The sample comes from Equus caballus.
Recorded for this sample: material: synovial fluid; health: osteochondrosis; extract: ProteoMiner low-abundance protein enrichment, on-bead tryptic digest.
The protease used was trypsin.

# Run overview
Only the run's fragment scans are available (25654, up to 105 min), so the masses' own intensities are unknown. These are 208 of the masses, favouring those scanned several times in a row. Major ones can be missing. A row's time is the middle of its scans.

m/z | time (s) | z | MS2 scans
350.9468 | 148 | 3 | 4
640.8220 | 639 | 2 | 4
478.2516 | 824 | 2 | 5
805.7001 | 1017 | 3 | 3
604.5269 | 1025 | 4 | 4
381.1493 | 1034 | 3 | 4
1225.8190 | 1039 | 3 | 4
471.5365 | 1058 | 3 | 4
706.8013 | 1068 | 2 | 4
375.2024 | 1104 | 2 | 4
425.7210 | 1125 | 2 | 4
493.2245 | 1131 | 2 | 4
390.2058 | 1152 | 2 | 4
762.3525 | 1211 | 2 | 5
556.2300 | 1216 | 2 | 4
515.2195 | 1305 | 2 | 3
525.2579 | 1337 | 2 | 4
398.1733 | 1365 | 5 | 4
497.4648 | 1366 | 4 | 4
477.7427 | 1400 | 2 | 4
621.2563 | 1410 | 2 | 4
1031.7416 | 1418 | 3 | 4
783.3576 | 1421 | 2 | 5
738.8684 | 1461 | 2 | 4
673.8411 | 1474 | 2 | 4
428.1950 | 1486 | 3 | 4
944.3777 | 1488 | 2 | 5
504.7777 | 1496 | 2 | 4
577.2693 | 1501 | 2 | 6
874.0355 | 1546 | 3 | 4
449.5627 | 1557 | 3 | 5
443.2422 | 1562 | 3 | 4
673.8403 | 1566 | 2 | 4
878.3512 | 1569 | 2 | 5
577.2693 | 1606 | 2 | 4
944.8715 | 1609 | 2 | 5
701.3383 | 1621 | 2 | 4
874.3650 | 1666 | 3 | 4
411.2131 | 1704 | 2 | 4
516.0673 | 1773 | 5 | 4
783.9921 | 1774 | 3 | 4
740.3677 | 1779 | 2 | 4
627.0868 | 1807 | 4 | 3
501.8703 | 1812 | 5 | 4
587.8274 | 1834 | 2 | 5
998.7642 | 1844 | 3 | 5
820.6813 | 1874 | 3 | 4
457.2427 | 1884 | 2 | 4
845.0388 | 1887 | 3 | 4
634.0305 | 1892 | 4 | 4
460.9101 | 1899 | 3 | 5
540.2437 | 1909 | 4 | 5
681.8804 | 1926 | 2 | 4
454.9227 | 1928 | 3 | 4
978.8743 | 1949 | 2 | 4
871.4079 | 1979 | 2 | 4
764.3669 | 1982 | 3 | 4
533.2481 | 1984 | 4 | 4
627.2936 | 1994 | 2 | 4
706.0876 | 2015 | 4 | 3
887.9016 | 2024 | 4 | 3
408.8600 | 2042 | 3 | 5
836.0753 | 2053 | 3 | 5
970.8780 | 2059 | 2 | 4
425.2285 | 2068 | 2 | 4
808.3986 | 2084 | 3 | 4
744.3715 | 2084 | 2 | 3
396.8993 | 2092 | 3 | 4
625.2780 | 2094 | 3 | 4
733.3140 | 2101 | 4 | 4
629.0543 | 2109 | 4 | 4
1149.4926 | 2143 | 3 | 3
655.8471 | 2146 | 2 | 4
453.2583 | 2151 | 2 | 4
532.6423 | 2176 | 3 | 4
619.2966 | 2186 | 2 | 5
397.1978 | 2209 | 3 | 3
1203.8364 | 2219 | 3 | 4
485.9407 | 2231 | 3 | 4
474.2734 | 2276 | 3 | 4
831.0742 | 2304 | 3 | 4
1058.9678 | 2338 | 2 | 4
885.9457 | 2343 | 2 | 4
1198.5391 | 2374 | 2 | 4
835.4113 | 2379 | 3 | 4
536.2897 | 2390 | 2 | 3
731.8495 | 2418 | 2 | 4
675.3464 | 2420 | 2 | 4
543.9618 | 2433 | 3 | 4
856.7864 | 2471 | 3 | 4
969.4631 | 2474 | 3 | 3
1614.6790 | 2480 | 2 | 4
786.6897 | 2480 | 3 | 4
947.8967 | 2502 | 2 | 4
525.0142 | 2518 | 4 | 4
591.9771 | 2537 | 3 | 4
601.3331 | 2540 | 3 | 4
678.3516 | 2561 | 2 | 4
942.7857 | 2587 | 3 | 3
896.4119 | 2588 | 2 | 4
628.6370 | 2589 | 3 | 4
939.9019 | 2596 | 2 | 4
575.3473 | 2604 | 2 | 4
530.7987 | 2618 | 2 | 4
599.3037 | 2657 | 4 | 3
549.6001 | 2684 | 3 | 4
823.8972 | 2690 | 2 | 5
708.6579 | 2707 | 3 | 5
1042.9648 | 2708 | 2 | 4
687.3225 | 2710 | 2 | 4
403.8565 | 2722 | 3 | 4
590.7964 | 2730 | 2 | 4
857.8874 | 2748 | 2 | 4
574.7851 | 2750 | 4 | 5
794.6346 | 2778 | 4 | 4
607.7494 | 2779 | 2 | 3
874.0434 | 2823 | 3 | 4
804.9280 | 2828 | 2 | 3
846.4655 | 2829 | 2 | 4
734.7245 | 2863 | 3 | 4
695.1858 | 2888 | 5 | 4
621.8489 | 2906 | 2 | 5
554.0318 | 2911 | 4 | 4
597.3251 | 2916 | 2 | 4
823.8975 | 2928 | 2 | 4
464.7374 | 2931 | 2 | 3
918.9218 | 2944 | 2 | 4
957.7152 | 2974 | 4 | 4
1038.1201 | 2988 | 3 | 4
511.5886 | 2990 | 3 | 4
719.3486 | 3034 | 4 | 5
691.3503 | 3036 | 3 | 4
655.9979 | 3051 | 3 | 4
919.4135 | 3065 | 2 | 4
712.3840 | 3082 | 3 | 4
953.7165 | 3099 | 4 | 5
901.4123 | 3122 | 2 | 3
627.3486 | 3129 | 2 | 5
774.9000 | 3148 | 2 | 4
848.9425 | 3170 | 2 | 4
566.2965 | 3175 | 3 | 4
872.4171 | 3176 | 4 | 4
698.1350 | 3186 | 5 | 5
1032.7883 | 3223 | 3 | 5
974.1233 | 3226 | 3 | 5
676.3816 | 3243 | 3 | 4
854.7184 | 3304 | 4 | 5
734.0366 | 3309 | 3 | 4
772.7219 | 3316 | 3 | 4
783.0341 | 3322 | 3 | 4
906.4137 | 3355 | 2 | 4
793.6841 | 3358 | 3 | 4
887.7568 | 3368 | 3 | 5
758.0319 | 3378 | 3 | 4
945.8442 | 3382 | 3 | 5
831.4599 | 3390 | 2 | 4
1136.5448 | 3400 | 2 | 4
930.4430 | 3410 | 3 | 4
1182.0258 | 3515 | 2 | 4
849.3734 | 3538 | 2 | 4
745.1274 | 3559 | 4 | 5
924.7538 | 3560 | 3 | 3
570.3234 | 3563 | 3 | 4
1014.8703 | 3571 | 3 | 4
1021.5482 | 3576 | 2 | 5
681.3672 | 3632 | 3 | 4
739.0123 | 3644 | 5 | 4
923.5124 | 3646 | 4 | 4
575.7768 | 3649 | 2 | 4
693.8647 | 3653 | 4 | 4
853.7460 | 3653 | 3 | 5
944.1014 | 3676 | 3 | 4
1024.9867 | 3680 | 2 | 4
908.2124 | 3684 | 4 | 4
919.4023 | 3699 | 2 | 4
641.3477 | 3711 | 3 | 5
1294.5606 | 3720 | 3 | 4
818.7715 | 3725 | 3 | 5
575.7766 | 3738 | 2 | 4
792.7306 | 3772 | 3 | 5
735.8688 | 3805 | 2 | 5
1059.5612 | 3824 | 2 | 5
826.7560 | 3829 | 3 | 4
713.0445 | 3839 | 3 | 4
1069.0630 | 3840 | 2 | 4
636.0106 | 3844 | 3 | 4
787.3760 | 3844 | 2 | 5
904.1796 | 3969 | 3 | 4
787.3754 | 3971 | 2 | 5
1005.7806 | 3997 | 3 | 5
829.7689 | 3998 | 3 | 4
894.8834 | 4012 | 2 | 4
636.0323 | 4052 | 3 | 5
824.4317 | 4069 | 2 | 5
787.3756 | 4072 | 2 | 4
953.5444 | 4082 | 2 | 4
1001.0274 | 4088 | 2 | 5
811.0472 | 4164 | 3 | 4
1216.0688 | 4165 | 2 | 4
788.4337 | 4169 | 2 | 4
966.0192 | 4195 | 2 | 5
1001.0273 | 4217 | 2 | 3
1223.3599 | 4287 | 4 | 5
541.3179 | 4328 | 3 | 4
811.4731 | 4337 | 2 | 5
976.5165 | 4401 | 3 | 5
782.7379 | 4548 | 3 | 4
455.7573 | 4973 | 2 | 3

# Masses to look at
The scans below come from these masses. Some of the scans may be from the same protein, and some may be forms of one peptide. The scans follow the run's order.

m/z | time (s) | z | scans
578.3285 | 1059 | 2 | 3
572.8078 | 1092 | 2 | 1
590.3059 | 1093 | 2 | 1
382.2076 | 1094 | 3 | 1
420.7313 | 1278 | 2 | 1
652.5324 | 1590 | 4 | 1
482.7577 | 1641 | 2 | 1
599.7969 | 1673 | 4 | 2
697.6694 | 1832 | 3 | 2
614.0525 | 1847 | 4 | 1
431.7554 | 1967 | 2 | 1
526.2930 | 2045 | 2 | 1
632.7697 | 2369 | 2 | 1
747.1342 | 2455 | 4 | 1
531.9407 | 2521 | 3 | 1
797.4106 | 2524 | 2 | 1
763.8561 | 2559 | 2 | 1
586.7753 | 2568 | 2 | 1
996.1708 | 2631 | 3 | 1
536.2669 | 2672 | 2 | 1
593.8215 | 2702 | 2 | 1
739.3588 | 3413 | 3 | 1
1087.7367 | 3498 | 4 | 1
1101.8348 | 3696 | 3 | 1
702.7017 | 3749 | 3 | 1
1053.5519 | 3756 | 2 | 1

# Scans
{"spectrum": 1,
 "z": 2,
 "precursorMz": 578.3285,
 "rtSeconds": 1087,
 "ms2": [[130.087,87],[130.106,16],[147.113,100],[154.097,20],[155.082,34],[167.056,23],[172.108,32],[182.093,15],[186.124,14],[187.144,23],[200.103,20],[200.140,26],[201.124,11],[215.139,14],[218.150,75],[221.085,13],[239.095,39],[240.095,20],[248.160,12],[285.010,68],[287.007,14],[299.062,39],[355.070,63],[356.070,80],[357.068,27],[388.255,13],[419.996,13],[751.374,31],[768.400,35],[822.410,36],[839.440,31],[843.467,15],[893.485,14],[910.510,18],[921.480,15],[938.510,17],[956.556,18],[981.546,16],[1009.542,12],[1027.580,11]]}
ID: QAISRPDAVAK (confidence 99%)
Protein: Ig mu chain C region (IGHM, A0A3Q2H908)
What each peak is: 130.087 [y1-NH3] | 147.113 [y1] | 172.108 [a2] | 182.093 [b2-H2O] | 200.103 [b2] | 200.140 [y2-H2O] | 201.124 [y2-NH3] | 218.150 [y2] | 388.255 [y4] | 751.374 [b7-NH3] | 768.400 [b7] | 822.410 [b8-NH3] | 839.440 [b8] | 843.467 [y8] | 910.510 [a9] | 921.480 [b9-NH3] | 938.510 [b9] | 956.556 [y9] | 981.546 [a10] | 1009.542 [b10] | 1027.580 [y10]

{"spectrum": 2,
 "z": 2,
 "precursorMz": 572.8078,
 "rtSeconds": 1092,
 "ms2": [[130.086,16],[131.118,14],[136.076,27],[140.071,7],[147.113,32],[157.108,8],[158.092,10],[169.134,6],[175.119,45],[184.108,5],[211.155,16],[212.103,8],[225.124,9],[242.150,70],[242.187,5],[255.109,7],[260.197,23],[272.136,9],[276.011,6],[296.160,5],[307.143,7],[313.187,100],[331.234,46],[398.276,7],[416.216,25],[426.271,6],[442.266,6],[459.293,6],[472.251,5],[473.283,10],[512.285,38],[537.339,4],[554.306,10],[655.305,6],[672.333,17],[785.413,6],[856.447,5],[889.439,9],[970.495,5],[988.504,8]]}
ID: RVSEAELANR (confidence 99%)
Protein: Fibulin-2 (FBLN2, F6YCN2)
What each peak is: 157.108 [y1-H2O] | 158.092 [y1-NH3] | 175.119 [y1] | 272.136 [y2-NH3] | 472.251 [b4] | 473.283 [y4] | 655.305 [b6-NH3] | 672.333 [b6] | 785.413 [b7] | 856.447 [b8] | 889.439 [y8] | 970.495 [b9] | 988.504 [y9]

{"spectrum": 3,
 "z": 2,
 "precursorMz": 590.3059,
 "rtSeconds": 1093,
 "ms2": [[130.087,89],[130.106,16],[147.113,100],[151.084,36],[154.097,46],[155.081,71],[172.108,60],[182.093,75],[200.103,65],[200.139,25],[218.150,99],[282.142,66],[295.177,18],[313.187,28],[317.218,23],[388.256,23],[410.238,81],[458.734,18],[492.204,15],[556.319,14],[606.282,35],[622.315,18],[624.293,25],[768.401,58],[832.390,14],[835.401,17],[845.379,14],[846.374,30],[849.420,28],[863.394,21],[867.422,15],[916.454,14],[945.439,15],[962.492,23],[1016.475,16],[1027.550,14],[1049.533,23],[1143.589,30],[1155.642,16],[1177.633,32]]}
Compared with scan 1, this peptide measures about 23.95 Da heavier. Shared peaks include that scan's b2, y1, y2 and y4. Shifted by that mass: that scan's b8 to 863.394, y8 to 867.422.
ID: QAISRPDAVAK and an aluminium ion in place of three protons (+23.958 Da), position not fixed by the fragments (confidence 90%)
Protein: Ig mu chain C region (IGHM, A0A3Q2H908)
What each peak is: 130.087 [y1-NH3] | 147.113 [y1] | 172.108 [a2] | 182.093 [b2-H2O] | 200.103 [b2] | 200.139 [y2-H2O] | 218.150 [y2] | 295.177 [b3-H2O] | 313.187 [b3] | 317.218 [y3] | 388.256 [y4] | 556.319 [b5] | 606.282 [y6-H2O] | 624.293 [y6] | 835.401 [a8] | 845.379 [b8-H2O] | 846.374 [b8-NH3] | 849.420 [y8-H2O] | 863.394 [b8] | 867.422 [y8] | 945.439 [b9-NH3] | 962.492 [y9-H2O] | 1016.475 [b10-NH3]

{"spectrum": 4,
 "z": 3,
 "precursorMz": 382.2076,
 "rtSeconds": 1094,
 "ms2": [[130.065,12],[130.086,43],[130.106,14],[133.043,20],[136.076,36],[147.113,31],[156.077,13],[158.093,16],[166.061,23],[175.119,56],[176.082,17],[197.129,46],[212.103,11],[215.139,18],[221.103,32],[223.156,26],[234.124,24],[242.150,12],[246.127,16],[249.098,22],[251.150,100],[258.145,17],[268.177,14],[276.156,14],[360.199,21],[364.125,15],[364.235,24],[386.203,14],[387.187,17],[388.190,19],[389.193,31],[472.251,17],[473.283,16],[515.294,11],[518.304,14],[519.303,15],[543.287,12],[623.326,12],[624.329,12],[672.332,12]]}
Same neutral mass as scan 2, in a different charge state and at about the same time. Recurring here: scan 2's b4, b6, y1 and y4.
ID: RVSEAELANR (confidence 99%)
Protein: Fibulin-2 (FBLN2, F6YCN2)
What each peak is: 158.093 [y1-NH3] | 175.119 [y1] | 360.199 [y3] | 472.251 [b4] | 473.283 [y4] | 515.294 [a5] | 543.287 [b5] | 672.332 [b6]

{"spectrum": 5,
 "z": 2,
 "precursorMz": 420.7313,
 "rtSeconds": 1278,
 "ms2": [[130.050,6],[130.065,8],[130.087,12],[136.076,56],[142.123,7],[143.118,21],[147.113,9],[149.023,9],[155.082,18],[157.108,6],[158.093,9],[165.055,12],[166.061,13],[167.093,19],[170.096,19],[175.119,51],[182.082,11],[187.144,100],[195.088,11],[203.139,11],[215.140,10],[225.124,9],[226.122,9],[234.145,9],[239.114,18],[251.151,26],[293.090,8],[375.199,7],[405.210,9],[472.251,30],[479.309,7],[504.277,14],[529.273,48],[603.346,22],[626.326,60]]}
ID: TLPGPAER (confidence 98%)
Protein: Latent-transforming growth factor beta-binding protein 2 (LTBP2, A0A3Q2GXC3)
What each peak is: 155.082 [internal PG] | 157.108 [y1-H2O] | 158.093 [y1-NH3] | 175.119 [y1] | 187.144 [a2] | 215.140 [b2] | 375.199 [y3] | 472.251 [y4] | 529.273 [y5] | 626.326 [y6]

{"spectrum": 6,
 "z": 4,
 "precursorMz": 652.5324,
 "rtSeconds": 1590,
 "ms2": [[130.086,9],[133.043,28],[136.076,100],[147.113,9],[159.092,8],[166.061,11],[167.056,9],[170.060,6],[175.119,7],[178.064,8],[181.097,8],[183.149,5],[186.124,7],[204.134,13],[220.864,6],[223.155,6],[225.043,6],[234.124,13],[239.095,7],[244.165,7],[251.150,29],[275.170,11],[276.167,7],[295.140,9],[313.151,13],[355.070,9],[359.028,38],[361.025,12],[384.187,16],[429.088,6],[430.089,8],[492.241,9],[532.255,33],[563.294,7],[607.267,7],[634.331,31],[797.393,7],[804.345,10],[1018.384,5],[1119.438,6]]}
ID: LHPSQAYC[Carbamidomethyl]TDDNEC[Carbamidomethyl]LRDPC[Carbamidomethyl]AGK (confidence 90%)
Protein: Latent-transforming growth factor beta-binding protein 2 (LTBP2, A0A3Q2GXC3)
What each peak is: 130.086 [y1-NH3] | 133.043 [imm C(cam)] | 136.076 [imm Y] | 147.113 [y1] | 186.124 [y2-H2O] | 204.134 [y2] | 223.155 [a2] | 251.150 [b2] | 275.170 [y3] | 295.140 [internal PSQ-H2O] | 313.151 [internal PSQ] | 384.187 [internal PSQA] | 532.255 [y5] | 563.294 [b5] | 634.331 [b6] | 797.393 [b7]

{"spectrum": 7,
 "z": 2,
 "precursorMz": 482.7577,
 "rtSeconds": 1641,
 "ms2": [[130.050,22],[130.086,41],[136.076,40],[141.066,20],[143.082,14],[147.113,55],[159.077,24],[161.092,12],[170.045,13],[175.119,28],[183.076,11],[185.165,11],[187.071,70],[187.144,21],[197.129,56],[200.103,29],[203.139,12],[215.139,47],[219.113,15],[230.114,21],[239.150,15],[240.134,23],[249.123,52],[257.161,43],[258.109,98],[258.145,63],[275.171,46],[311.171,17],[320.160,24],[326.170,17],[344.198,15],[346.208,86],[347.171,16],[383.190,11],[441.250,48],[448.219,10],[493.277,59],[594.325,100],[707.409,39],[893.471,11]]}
ID: AGEITFAQK (confidence 99%)
Protein: Transferrin receptor protein 1 (TFRC, Q2V905)
What each peak is: 130.086 [y1-NH3] | 147.113 [y1] | 159.077 [internal GE-CO] | 187.071 [internal GE] | 187.144 [internal IT-CO] | 197.129 [internal IT-H2O] | 200.103 [internal AQ] | 215.139 [internal IT] | 219.113 [internal FA] | 230.114 [a3] | 249.123 [internal TF] | 257.161 [y2-H2O] | 258.109 [b3] | 258.145 [y2-NH3] | 275.171 [y2] | 320.160 [internal TFA] | 346.208 [y3] | 347.171 [internal FAQ] | 448.219 [internal TFAQ] | 493.277 [y4] | 594.325 [y5] | 707.409 [y6] | 893.471 [y8]

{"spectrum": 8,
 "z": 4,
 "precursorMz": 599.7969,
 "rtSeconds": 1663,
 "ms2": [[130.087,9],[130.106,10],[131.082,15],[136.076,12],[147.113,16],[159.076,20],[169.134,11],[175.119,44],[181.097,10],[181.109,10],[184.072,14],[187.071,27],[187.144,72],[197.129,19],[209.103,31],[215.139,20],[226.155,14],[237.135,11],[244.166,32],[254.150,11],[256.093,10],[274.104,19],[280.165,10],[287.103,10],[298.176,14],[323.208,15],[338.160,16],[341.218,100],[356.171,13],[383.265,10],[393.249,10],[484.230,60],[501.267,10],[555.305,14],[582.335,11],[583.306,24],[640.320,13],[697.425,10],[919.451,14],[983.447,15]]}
ID: HAFAGVGSGESASGEAFHVEKPPK (confidence 90%)
Protein: Alpha-2-HS-glycoprotein (AHSG, A0A5F5Q0V8)
What each peak is: 130.087 [y1-NH3] | 131.082 [internal SA-CO] | 147.113 [y1] | 159.076 [internal SA] | 181.109 [a2] | 187.071 [internal GE] | 209.103 [b2] | 226.155 [y2-H2O] | 237.135 [internal HV] | 244.166 [y2] | 256.093 [internal SGE-H2O] | 274.104 [internal SGE] | 323.208 [y3-H2O] | 338.160 [b3-H2O] | 341.218 [y3] | 356.171 [b3] | 484.230 [b5] | 640.320 [b7] | 697.425 [y6]

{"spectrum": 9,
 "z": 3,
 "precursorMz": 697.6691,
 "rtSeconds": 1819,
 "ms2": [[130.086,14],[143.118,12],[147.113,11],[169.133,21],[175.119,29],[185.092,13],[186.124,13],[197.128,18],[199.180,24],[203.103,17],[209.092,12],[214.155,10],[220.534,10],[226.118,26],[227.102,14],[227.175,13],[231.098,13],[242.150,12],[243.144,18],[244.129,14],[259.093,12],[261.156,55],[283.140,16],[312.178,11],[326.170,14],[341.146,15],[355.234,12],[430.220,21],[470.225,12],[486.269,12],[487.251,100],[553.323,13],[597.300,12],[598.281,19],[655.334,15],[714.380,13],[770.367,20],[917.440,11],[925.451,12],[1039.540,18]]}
ID: DGKPVESGFTTEEVQPQ[Deamidated]NK (confidence 55%); else DGKPVESGFTTEEVQPQN[Deamidated]K (confidence 35%)
Localization is not certain.
Protein: Ig mu chain C region (IGHM, A0A3Q2H908)
What each peak is (first sequence): 130.086 [y1-NH3] | 147.113 [y1] | 243.144 [y2-H2O] | 244.129 [y4 2+] | 261.156 [y2] | 283.140 [b3-H2O] | 326.170 [internal PVE] | 341.146 [internal PQ[Deamidated]N] | 470.225 [y4-NH3] | 487.251 [y4] | 598.281 [y5-NH3] | 714.380 [y6] | 770.367 [b8] | 917.440 [b9]

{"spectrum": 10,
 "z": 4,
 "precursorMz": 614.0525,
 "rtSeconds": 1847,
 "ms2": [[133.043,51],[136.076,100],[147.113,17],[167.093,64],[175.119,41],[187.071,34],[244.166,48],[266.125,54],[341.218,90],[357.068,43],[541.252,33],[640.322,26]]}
ID: H[Carbamidomethyl]AFAGVGSGESASGEAFHVEKPPK (confidence 20%); else [Carbamidomethyl]-HAFAGVGSGESASGEAFHVEKPPK (confidence 15%)
Localization is not certain.
Protein: Alpha-2-HS-glycoprotein (AHSG, A0A5F5Q0V8), if the peptide is right
What each peak is (first sequence): 147.113 [y1] | 167.093 [a1] | 187.071 [internal GE] | 244.166 [y2] | 266.125 [b2] | 341.218 [y3] | 541.252 [b5] | 640.322 [b6]

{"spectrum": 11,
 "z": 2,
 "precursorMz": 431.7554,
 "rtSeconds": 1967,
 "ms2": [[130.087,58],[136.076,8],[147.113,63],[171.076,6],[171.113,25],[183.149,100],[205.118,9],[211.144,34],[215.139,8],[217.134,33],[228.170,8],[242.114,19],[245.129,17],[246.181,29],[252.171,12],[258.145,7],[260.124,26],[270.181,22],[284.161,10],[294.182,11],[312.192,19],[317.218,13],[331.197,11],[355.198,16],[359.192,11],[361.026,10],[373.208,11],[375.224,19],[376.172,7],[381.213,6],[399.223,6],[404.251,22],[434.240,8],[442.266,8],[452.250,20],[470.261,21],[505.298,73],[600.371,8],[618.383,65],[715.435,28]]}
ID: FPLTSAVK (confidence 99%)
Protein: Chitinase-3-like protein 1 (CHI3L1, A0A3Q2LG11)
What each peak is: 130.087 [y1-NH3] | 147.113 [y1] | 171.113 [internal AV] | 183.149 [internal PL-CO] | 211.144 [internal PL] | 215.139 [internal LT] | 217.134 [a2] | 228.170 [y2-H2O] | 242.114 [internal TSA-H2O] | 245.129 [b2] | 246.181 [y2] | 258.145 [internal SAV] | 260.124 [internal TSA] | 294.182 [internal PLT-H2O] | 312.192 [internal PLT] | 317.218 [y3] | 359.192 [internal TSAV] | 373.208 [internal LTSA] | 399.223 [internal PLTS] | 404.251 [y4] | 470.261 [internal PLTSA] | 505.298 [y5] | 600.371 [y6-H2O] | 618.383 [y6] | 715.435 [y7]

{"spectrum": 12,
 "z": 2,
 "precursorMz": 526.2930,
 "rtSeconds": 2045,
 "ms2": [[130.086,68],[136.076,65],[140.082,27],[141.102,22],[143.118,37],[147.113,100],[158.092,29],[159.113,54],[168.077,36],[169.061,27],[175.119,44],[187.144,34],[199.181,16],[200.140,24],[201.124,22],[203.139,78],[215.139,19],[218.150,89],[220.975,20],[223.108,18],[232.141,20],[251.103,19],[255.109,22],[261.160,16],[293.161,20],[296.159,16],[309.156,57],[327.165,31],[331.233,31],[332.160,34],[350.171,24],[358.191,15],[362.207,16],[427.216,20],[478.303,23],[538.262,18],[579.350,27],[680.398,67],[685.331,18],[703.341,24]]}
ID: QGSVTTFLAK (confidence 99%)
Protein: Fibulin-2 (FBLN2, F6YCN2)
What each peak is: 130.086 [y1-NH3] | 147.113 [y1] | 158.092 [a2] | 168.077 [b2-H2O] | 169.061 [b2-NH3] | 200.140 [y2-H2O] | 201.124 [y2-NH3] | 218.150 [y2] | 255.109 [b3-H2O] | 261.160 [internal FL] | 331.233 [y3] | 332.160 [internal TTF-H2O] | 350.171 [internal TTF] | 362.207 [internal TFL] | 478.303 [y4] | 579.350 [y5] | 680.398 [y6] | 703.341 [b7-H2O]

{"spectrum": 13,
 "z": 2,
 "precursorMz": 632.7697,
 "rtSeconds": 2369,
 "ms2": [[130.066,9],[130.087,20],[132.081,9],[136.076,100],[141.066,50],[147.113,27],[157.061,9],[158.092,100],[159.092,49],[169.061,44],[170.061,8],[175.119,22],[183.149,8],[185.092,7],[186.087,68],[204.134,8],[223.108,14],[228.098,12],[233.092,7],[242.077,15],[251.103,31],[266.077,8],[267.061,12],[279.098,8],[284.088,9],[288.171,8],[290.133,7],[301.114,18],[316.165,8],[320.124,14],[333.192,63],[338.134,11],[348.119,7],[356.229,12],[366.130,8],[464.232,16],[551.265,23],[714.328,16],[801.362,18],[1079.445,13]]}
ID: NADYSYSMWK (confidence 99%)
Protein: Complement C5 (C5, A0A9L0RMF3)
What each peak is: 130.087 [y1-NH3] | 136.076 [imm Y] | 147.113 [y1] | 158.092 [a2] | 159.092 [imm W] | 169.061 [b2-NH3] | 186.087 [b2] | 223.108 [internal YS-CO] | 233.092 [internal YS-H2O] | 251.103 [internal YS] | 279.098 [internal DY] | 284.088 [b3-NH3] | 301.114 [b3] | 316.165 [y2-NH3] | 320.124 [internal SYS-H2O] | 333.192 [y2] | 338.134 [internal SYS] | 348.119 [internal DYS-H2O] | 366.130 [internal DYS] | 464.232 [y3] | 551.265 [y4] | 714.328 [y5] | 801.362 [y6] | 1079.445 [y8]

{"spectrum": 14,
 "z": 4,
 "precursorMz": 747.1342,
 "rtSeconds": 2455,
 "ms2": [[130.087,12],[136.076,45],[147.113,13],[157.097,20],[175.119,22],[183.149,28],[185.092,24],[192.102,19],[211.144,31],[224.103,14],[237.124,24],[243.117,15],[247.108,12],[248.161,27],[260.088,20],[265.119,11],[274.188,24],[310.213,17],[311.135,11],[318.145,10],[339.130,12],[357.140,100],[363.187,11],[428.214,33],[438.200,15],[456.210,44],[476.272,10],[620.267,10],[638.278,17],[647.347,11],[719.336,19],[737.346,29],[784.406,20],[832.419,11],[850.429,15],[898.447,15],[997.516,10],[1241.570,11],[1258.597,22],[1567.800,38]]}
ID: YTASSQVLLPSGDVPLVC[Carbamidomethyl]TVNHSNGNKK (confidence 90%)
Protein: Ig mu chain C region (IGHM, A0A3Q2H908)
What each peak is: 130.087 [y1-NH3] | 136.076 [imm Y] | 147.113 [y1] | 157.097 [internal PS-CO] | 183.149 [internal LP-CO] | 185.092 [internal PS] | 211.144 [internal LP] | 237.124 [a2] | 247.108 [b2-H2O] | 260.088 [internal SGD] | 265.119 [b2] | 310.213 [internal VPL] | 318.145 [b3-H2O] | 357.140 [internal PSGD] | 456.210 [internal PSGDV] | 620.267 [b6-H2O] | 638.278 [b6] | 647.347 [y6] | 719.336 [b7-H2O] | 737.346 [b7] | 784.406 [y7] | 832.419 [b8-H2O] | 850.429 [b8] | 898.447 [y8] | 997.516 [y9] | 1241.570 [y11-NH3] | 1258.597 [y11] | 1567.800 [y14]

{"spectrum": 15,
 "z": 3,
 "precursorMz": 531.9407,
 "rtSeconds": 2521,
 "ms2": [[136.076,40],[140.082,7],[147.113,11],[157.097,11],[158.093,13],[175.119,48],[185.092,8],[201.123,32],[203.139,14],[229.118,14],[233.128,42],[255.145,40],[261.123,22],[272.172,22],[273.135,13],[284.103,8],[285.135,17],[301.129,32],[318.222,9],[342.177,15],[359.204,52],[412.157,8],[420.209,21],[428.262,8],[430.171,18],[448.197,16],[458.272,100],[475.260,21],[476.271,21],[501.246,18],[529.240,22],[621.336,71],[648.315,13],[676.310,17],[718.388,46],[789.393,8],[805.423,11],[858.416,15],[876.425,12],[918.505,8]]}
ID: VEYHFLSPYVSPR (confidence 99%)
Protein: Transferrin receptor protein 1 (TFRC, Q2V905)
What each peak is: 136.076 [imm Y] | 157.097 [internal SP-CO] | 158.093 [y1-NH3] | 175.119 [y1] | 185.092 [internal SP] | 201.123 [a2] | 229.118 [b2] | 233.128 [internal PY-CO] | 255.145 [y2-NH3] | 261.123 [internal PY] | 272.172 [y2] | 273.135 [internal YH-CO] | 285.135 [internal HF] | 301.129 [internal YH] | 342.177 [y3-NH3] | 359.204 [y3] | 430.171 [internal EYH] | 448.197 [internal YHF] | 458.272 [y4] | 501.246 [a4] | 529.240 [b4] | 621.336 [y5] | 648.315 [a5] | 676.310 [b5] | 718.388 [y6] | 789.393 [b6] | 805.423 [y7] | 858.416 [b7-H2O] | 876.425 [b7] | 918.505 [y8]

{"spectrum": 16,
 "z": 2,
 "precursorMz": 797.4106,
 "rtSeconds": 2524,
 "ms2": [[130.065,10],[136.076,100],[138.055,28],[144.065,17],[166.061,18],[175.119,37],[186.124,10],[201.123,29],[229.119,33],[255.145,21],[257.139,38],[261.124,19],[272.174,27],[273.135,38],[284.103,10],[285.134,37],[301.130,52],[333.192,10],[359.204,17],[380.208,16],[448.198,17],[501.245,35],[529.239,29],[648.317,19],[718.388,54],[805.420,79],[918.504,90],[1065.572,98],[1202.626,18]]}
Same neutral mass as scan 15, at another charge and at about the same time. Recurring here: that scan's b2, b4, y1, y2, y3, y6, y7 and y8.
ID: VEYHFLSPYVSPR (confidence 99%)
Protein: Transferrin receptor protein 1 (TFRC, Q2V905)
What each peak is: 136.076 [imm Y] | 175.119 [y1] | 201.123 [a2] | 229.119 [b2] | 255.145 [y2-NH3] | 257.139 [internal HF-CO] | 261.124 [internal PY] | 272.174 [y2] | 273.135 [internal YH-CO] | 285.134 [internal HF] | 301.130 [internal YH] | 359.204 [y3] | 448.198 [internal YHF] | 501.245 [a4] | 529.239 [b4] | 718.388 [y6] | 805.420 [y7] | 918.504 [y8] | 1065.572 [y9] | 1202.626 [y10]

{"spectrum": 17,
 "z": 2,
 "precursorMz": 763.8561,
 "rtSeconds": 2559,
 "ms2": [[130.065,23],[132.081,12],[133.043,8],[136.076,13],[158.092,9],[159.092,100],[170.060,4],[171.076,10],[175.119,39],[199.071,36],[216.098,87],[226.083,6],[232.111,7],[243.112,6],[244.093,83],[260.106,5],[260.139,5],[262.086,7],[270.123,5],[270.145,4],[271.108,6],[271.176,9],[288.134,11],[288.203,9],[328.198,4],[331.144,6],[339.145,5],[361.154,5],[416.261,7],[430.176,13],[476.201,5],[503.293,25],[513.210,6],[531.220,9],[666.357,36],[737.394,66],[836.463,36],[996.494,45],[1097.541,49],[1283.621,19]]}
ID: no peptide assigned

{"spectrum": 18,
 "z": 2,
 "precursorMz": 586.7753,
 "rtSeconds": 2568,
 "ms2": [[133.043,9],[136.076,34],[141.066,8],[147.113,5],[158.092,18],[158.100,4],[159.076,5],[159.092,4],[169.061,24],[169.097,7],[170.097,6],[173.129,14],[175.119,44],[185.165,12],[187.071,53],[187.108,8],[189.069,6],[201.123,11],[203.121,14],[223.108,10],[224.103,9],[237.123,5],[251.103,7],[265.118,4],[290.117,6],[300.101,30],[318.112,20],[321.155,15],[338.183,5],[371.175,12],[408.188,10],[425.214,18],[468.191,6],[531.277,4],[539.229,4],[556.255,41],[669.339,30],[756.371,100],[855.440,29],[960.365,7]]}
ID: EGMVSIMSYR (confidence 99%)
Protein: Complement C5 (C5, A0A9L0RMF3)
What each peak is: 136.076 [imm Y] | 158.092 [y1-NH3] | 159.076 [a2] | 169.061 [b2-H2O] | 169.097 [internal VS-H2O] | 173.129 [internal SI-CO] | 175.119 [y1] | 187.071 [b2] | 187.108 [internal VS] | 189.069 [internal GM] | 201.123 [internal SI] | 223.108 [internal SY-CO] | 251.103 [internal SY] | 290.117 [a3] | 300.101 [b3-H2O] | 318.112 [b3] | 321.155 [y2-NH3] | 338.183 [y2] | 408.188 [y3-NH3] | 425.214 [y3] | 539.229 [y4-NH3] | 556.255 [y4] | 669.339 [y5] | 756.371 [y6] | 855.440 [y7]

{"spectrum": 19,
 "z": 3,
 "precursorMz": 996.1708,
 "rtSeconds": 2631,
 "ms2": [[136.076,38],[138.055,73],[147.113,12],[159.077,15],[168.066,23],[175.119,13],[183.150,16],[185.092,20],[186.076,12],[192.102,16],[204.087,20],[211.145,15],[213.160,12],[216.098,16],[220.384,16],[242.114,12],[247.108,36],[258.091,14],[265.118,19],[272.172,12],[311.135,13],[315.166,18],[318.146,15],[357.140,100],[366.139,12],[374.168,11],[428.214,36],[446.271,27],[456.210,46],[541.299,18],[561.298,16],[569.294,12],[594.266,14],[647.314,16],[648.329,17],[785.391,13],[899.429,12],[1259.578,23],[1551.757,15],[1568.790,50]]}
Against scan 14, the neutral mass is about 0.98 Da heavier. The peaks in common include scan 14's b2 and y1. Shifted by that mass: that scan's y6 to 648.329, y7 to 785.391, y8 to 899.429, y11 to 1259.578, y14 to 1568.790.
ID: YTASSQVLLPSGDVPLVC[Carbamidomethyl]TVNHSN[Deamidated]GNKK (confidence 90%)
Protein: Ig mu chain C region (IGHM, A0A3Q2H908)
What each peak is: 136.076 [imm Y] | 147.113 [y1] | 242.114 [internal PSG] | 247.108 [b2-H2O] | 265.118 [b2] | 315.166 [internal SQV] | 318.146 [b3-H2O] | 357.140 [internal PSGD] | 374.168 [internal ASSQ] | 446.271 [y4] | 456.210 [internal PSGDV] | 561.298 [y5] | 648.329 [y6] | 785.391 [y7] | 899.429 [y8] | 1259.578 [y11] | 1551.757 [y14-NH3] | 1568.790 [y14]

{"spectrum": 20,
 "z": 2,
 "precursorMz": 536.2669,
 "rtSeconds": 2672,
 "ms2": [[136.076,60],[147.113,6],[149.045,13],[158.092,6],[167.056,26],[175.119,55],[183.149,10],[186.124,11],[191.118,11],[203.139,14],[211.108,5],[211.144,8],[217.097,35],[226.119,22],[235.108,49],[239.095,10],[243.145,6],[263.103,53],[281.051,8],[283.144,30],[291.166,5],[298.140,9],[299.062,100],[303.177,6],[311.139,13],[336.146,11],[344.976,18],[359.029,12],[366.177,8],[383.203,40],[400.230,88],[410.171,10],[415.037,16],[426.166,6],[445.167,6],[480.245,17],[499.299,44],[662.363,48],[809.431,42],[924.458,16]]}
ID: FDFYVPQR (confidence 99%)
Protein: Out at first protein homolog (OAF, F6TA04)
What each peak is: 136.076 [imm Y] | 158.092 [y1-NH3] | 175.119 [y1] | 226.119 [internal PQ] | 235.108 [a2] | 263.103 [b2] | 283.144 [internal FY-CO] | 303.177 [y2] | 311.139 [internal FY] | 383.203 [y3-NH3] | 400.230 [y3] | 410.171 [b3] | 426.166 [internal DFY] | 499.299 [y4] | 662.363 [y5] | 809.431 [y6] | 924.458 [y7]

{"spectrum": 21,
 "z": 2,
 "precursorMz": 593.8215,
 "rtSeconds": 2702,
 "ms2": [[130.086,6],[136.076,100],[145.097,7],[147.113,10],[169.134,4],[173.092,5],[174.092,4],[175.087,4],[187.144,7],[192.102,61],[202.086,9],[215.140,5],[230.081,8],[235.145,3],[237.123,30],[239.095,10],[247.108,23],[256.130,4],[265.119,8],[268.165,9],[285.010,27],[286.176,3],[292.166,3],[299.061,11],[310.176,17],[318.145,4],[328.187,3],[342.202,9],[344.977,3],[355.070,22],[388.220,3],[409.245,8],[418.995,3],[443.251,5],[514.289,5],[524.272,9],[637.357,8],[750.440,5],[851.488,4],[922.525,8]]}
ID: YTATLLDVYK (confidence 99%)
Protein: Complement C5 (C5, A0A9L0RMF3)
What each peak is: 130.086 [y1-NH3] | 136.076 [imm Y] | 145.097 [internal TA-CO] | 147.113 [y1] | 173.092 [internal TA] | 187.144 [internal TL-CO] | 215.140 [internal TL] | 237.123 [a2] | 247.108 [b2-H2O] | 265.119 [b2] | 268.165 [internal ATL-H2O] | 286.176 [internal ATL] | 292.166 [y2-H2O] | 310.176 [y2] | 318.145 [b3-H2O] | 328.187 [internal LDV] | 342.202 [internal LLD] | 409.245 [y3] | 443.251 [internal TLLD] | 524.272 [y4] | 637.357 [y5] | 750.440 [y6] | 851.488 [y7] | 922.525 [y8]

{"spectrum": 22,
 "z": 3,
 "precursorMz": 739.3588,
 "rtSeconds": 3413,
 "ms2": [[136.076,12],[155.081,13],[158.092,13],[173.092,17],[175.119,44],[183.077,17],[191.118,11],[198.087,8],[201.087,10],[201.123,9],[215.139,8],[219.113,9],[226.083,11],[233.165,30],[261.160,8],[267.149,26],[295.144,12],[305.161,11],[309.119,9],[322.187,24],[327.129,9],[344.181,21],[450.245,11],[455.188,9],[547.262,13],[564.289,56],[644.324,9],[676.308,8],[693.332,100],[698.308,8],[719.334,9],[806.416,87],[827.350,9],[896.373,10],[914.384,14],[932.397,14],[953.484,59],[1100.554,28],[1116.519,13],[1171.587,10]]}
ID: EAGSQKDESLAFFIENQFR (confidence 99%)
Protein: Transferrin receptor protein 1 (TFRC, Q2V905)
What each peak is: 158.092 [y1-NH3] | 173.092 [a2] | 175.119 [y1] | 183.077 [b2-H2O] | 191.118 [internal AF-CO] | 201.087 [b2] | 201.123 [internal SL] | 219.113 [internal AF] | 233.165 [internal FI-CO] | 261.160 [internal FI] | 267.149 [internal FF-CO] | 295.144 [internal FF] | 305.161 [y2-NH3] | 322.187 [y2] | 327.129 [b4-H2O] | 450.245 [y3] | 455.188 [b5-H2O] | 547.262 [y4-NH3] | 564.289 [y4] | 676.308 [y5-NH3] | 693.332 [y5] | 698.308 [b7-H2O] | 806.416 [y6] | 827.350 [b8-H2O] | 914.384 [b9-H2O] | 932.397 [b9] | 953.484 [y7] | 1100.554 [y8] | 1116.519 [b11] | 1171.587 [y9]

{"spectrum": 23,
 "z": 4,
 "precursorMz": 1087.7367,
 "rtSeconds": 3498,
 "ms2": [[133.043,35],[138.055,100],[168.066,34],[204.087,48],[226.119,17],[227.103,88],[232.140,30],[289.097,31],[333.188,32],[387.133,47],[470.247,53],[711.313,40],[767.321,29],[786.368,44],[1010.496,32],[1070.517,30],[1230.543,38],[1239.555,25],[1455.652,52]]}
ID: ISC[Carbamidomethyl]QFMLC[Carbamidomethyl]PELPPNC[Carbamidomethyl]IETVVAADSC[Carbamidomethyl]PQC[Carbamidomethyl]GQVGC[Carbamidomethyl]VHTGR (confidence 60%)
Protein: Fibulin-2 (FBLN2, F6YCN2), if the peptide is right
What each peak is: 133.043 [imm C(cam)] | 232.140 [y2] | 333.188 [y3] | 387.133 [internal C[Carbamidomethyl]PE] | 470.247 [y4] | 711.313 [internal PPNC[Carbamidomethyl]IE] | 767.321 [b6] | 786.368 [y7] | 1070.517 [y10] | 1230.543 [y11] | 1455.652 [y13]

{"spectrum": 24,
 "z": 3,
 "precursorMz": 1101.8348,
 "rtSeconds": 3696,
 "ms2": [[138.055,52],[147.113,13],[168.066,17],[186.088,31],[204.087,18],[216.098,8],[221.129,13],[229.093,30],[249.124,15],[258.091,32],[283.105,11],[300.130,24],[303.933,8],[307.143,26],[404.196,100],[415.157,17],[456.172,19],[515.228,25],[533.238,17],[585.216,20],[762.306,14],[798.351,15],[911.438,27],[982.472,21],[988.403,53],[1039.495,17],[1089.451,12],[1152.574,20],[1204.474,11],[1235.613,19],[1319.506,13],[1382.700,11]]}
ID: NNADVFHLAGLTFLTNANADDTPENDEPC[Carbamidomethyl]K (confidence 99%)
Protein: Complement C5 (C5, A0A9L0RMF3)
What each peak is: 147.113 [y1] | 186.088 [internal NA] | 216.098 [internal TN] | 221.129 [internal TF-CO] | 229.093 [b2] | 249.124 [internal TF] | 258.091 [internal PC[Carbamidomethyl]] | 283.105 [b3-NH3] | 300.130 [b3] | 307.143 [y2] | 404.196 [y3] | 415.157 [b4] | 456.172 [internal PEND] | 515.228 [y4-H2O] | 533.238 [y4] | 585.216 [internal PENDE] | 762.306 [y6] | 798.351 [b7] | 911.438 [b8] | 982.472 [b9] | 988.403 [y8] | 1039.495 [b10] | 1089.451 [y9] | 1152.574 [b11] | 1204.474 [y10] | 1235.613 [b12-H2O] | 1319.506 [y11]

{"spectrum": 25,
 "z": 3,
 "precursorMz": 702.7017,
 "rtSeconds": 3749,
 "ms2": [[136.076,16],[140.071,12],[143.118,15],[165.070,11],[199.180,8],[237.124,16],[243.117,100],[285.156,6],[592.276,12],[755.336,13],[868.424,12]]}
ID: VANAESLNAVGVLIYMDQAK (confidence 60%)
Protein: Transferrin receptor protein 1 (TFRC, Q2V905), if the peptide is right
What each peak is: 136.076 [imm Y] | 143.118 [a2] | 285.156 [b3] | 592.276 [y5] | 755.336 [y6] | 868.424 [y7]

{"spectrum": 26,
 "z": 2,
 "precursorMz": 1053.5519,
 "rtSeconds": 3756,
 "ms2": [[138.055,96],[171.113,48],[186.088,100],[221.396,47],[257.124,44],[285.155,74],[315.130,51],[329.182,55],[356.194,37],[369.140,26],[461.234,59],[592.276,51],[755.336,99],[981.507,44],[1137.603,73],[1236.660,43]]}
ID: VANAESLNAVGVLIYMDQAK (confidence 90%)
Protein: Transferrin receptor protein 1 (TFRC, Q2V905)
What each peak is: 171.113 [b2] | 186.088 [internal AN] | 257.124 [internal ANA] | 285.155 [b3] | 315.130 [internal NAE] | 329.182 [y3-NH3] | 356.194 [b4] | 461.234 [y4] | 592.276 [y5] | 755.336 [y6] | 981.507 [y8] | 1137.603 [y10] | 1236.660 [y11]

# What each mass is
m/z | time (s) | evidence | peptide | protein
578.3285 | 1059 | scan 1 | QAISRPDAVAK | IGHM
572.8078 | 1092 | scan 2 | RVSEAELANR | FBLN2
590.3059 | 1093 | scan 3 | QAISRPDAVAK, carrying an aluminium ion in place of three protons (+23.958 Da) at an undetermined site | IGHM
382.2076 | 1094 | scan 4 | RVSEAELANR | FBLN2
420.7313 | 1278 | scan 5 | TLPGPAER | LTBP2
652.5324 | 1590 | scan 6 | LHPSQAYC[Carbamidomethyl]TDDNEC[Carbamidomethyl]LRDPC[Carbamidomethyl]AGK | LTBP2
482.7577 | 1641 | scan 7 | AGEITFAQK | TFRC
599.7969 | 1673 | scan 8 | HAFAGVGSGESASGEAFHVEKPPK | AHSG
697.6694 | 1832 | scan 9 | DGKPVESGFTTEEVQPQ[Deamidated]NK (site uncertain) | IGHM
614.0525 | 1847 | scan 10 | H[Carbamidomethyl]AFAGVGSGESASGEAFHVEKPPK (only a guess) | AHSG, if the peptide is right
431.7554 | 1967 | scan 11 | FPLTSAVK | CHI3L1
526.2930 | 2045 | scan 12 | QGSVTTFLAK | FBLN2
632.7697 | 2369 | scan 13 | NADYSYSMWK | Complement C5 (A0A9L0RMF3)
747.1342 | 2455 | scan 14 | YTASSQVLLPSGDVPLVC[Carbamidomethyl]TVNHSNGNKK | IGHM
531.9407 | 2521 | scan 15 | VEYHFLSPYVSPR | TFRC
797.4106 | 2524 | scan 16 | VEYHFLSPYVSPR | TFRC
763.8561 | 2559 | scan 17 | not assigned | -
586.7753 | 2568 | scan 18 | EGMVSIMSYR | Complement C5 (A0A9L0RMF3)
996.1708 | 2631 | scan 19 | YTASSQVLLPSGDVPLVC[Carbamidomethyl]TVNHSN[Deamidated]GNKK | IGHM
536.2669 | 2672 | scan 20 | FDFYVPQR | OAF
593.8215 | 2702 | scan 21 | YTATLLDVYK | Complement C5 (A0A9L0RMF3)
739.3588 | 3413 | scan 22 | EAGSQKDESLAFFIENQFR | TFRC
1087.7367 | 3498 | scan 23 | ISC[Carbamidomethyl]QFMLC[Carbamidomethyl]PELPPNC[Carbamidomethyl]IETVVAADSC[Carbamidomethyl]PQC[Carbamidomethyl]GQVGC[Carbamidomethyl]VHTGR (uncertain) | FBLN2, if the peptide is right
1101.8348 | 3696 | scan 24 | NNADVFHLAGLTFLTNANADDTPENDEPC[Carbamidomethyl]K | Complement C5 (A0A9L0RMF3)
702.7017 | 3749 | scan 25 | VANAESLNAVGVLIYMDQAK (uncertain) | TFRC, if the peptide is right
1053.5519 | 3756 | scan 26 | VANAESLNAVGVLIYMDQAK | TFRC

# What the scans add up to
- Scans 1, 3, 9, 14 and 19: 3 peptides of Ig mu chain C region (IGHM, A0A3Q2H908). These scans cover residues 196-223, 278-296 and 443-453 of its 601 residues.
- Scans 2, 4 and 12: 2 peptides of Fibulin-2 (FBLN2, F6YCN2). These scans cover residues 575-584 and 1211-1220 of its 1230 residues. Scan 23 may belong here too.
- Scans 5 and 6: 2 peptides of Latent-transforming growth factor beta-binding protein 2 (LTBP2, A0A3Q2GXC3). These scans cover residues 757-764 and 876-897 of its 1848 residues.
- Scans 7, 15, 16, 22 and 26: 4 peptides of Transferrin receptor protein 1 (TFRC, Q2V905). These scans cover residues 162-180, 266-294 and 688-700 of its 767 residues. Scan 25 may belong here too.
- Scans 13, 18, 21 and 24: 4 peptides of Complement C5 (C5, A0A9L0RMF3). These scans cover residues 641-670, 1051-1070 and 1577-1586 of its 1679 residues.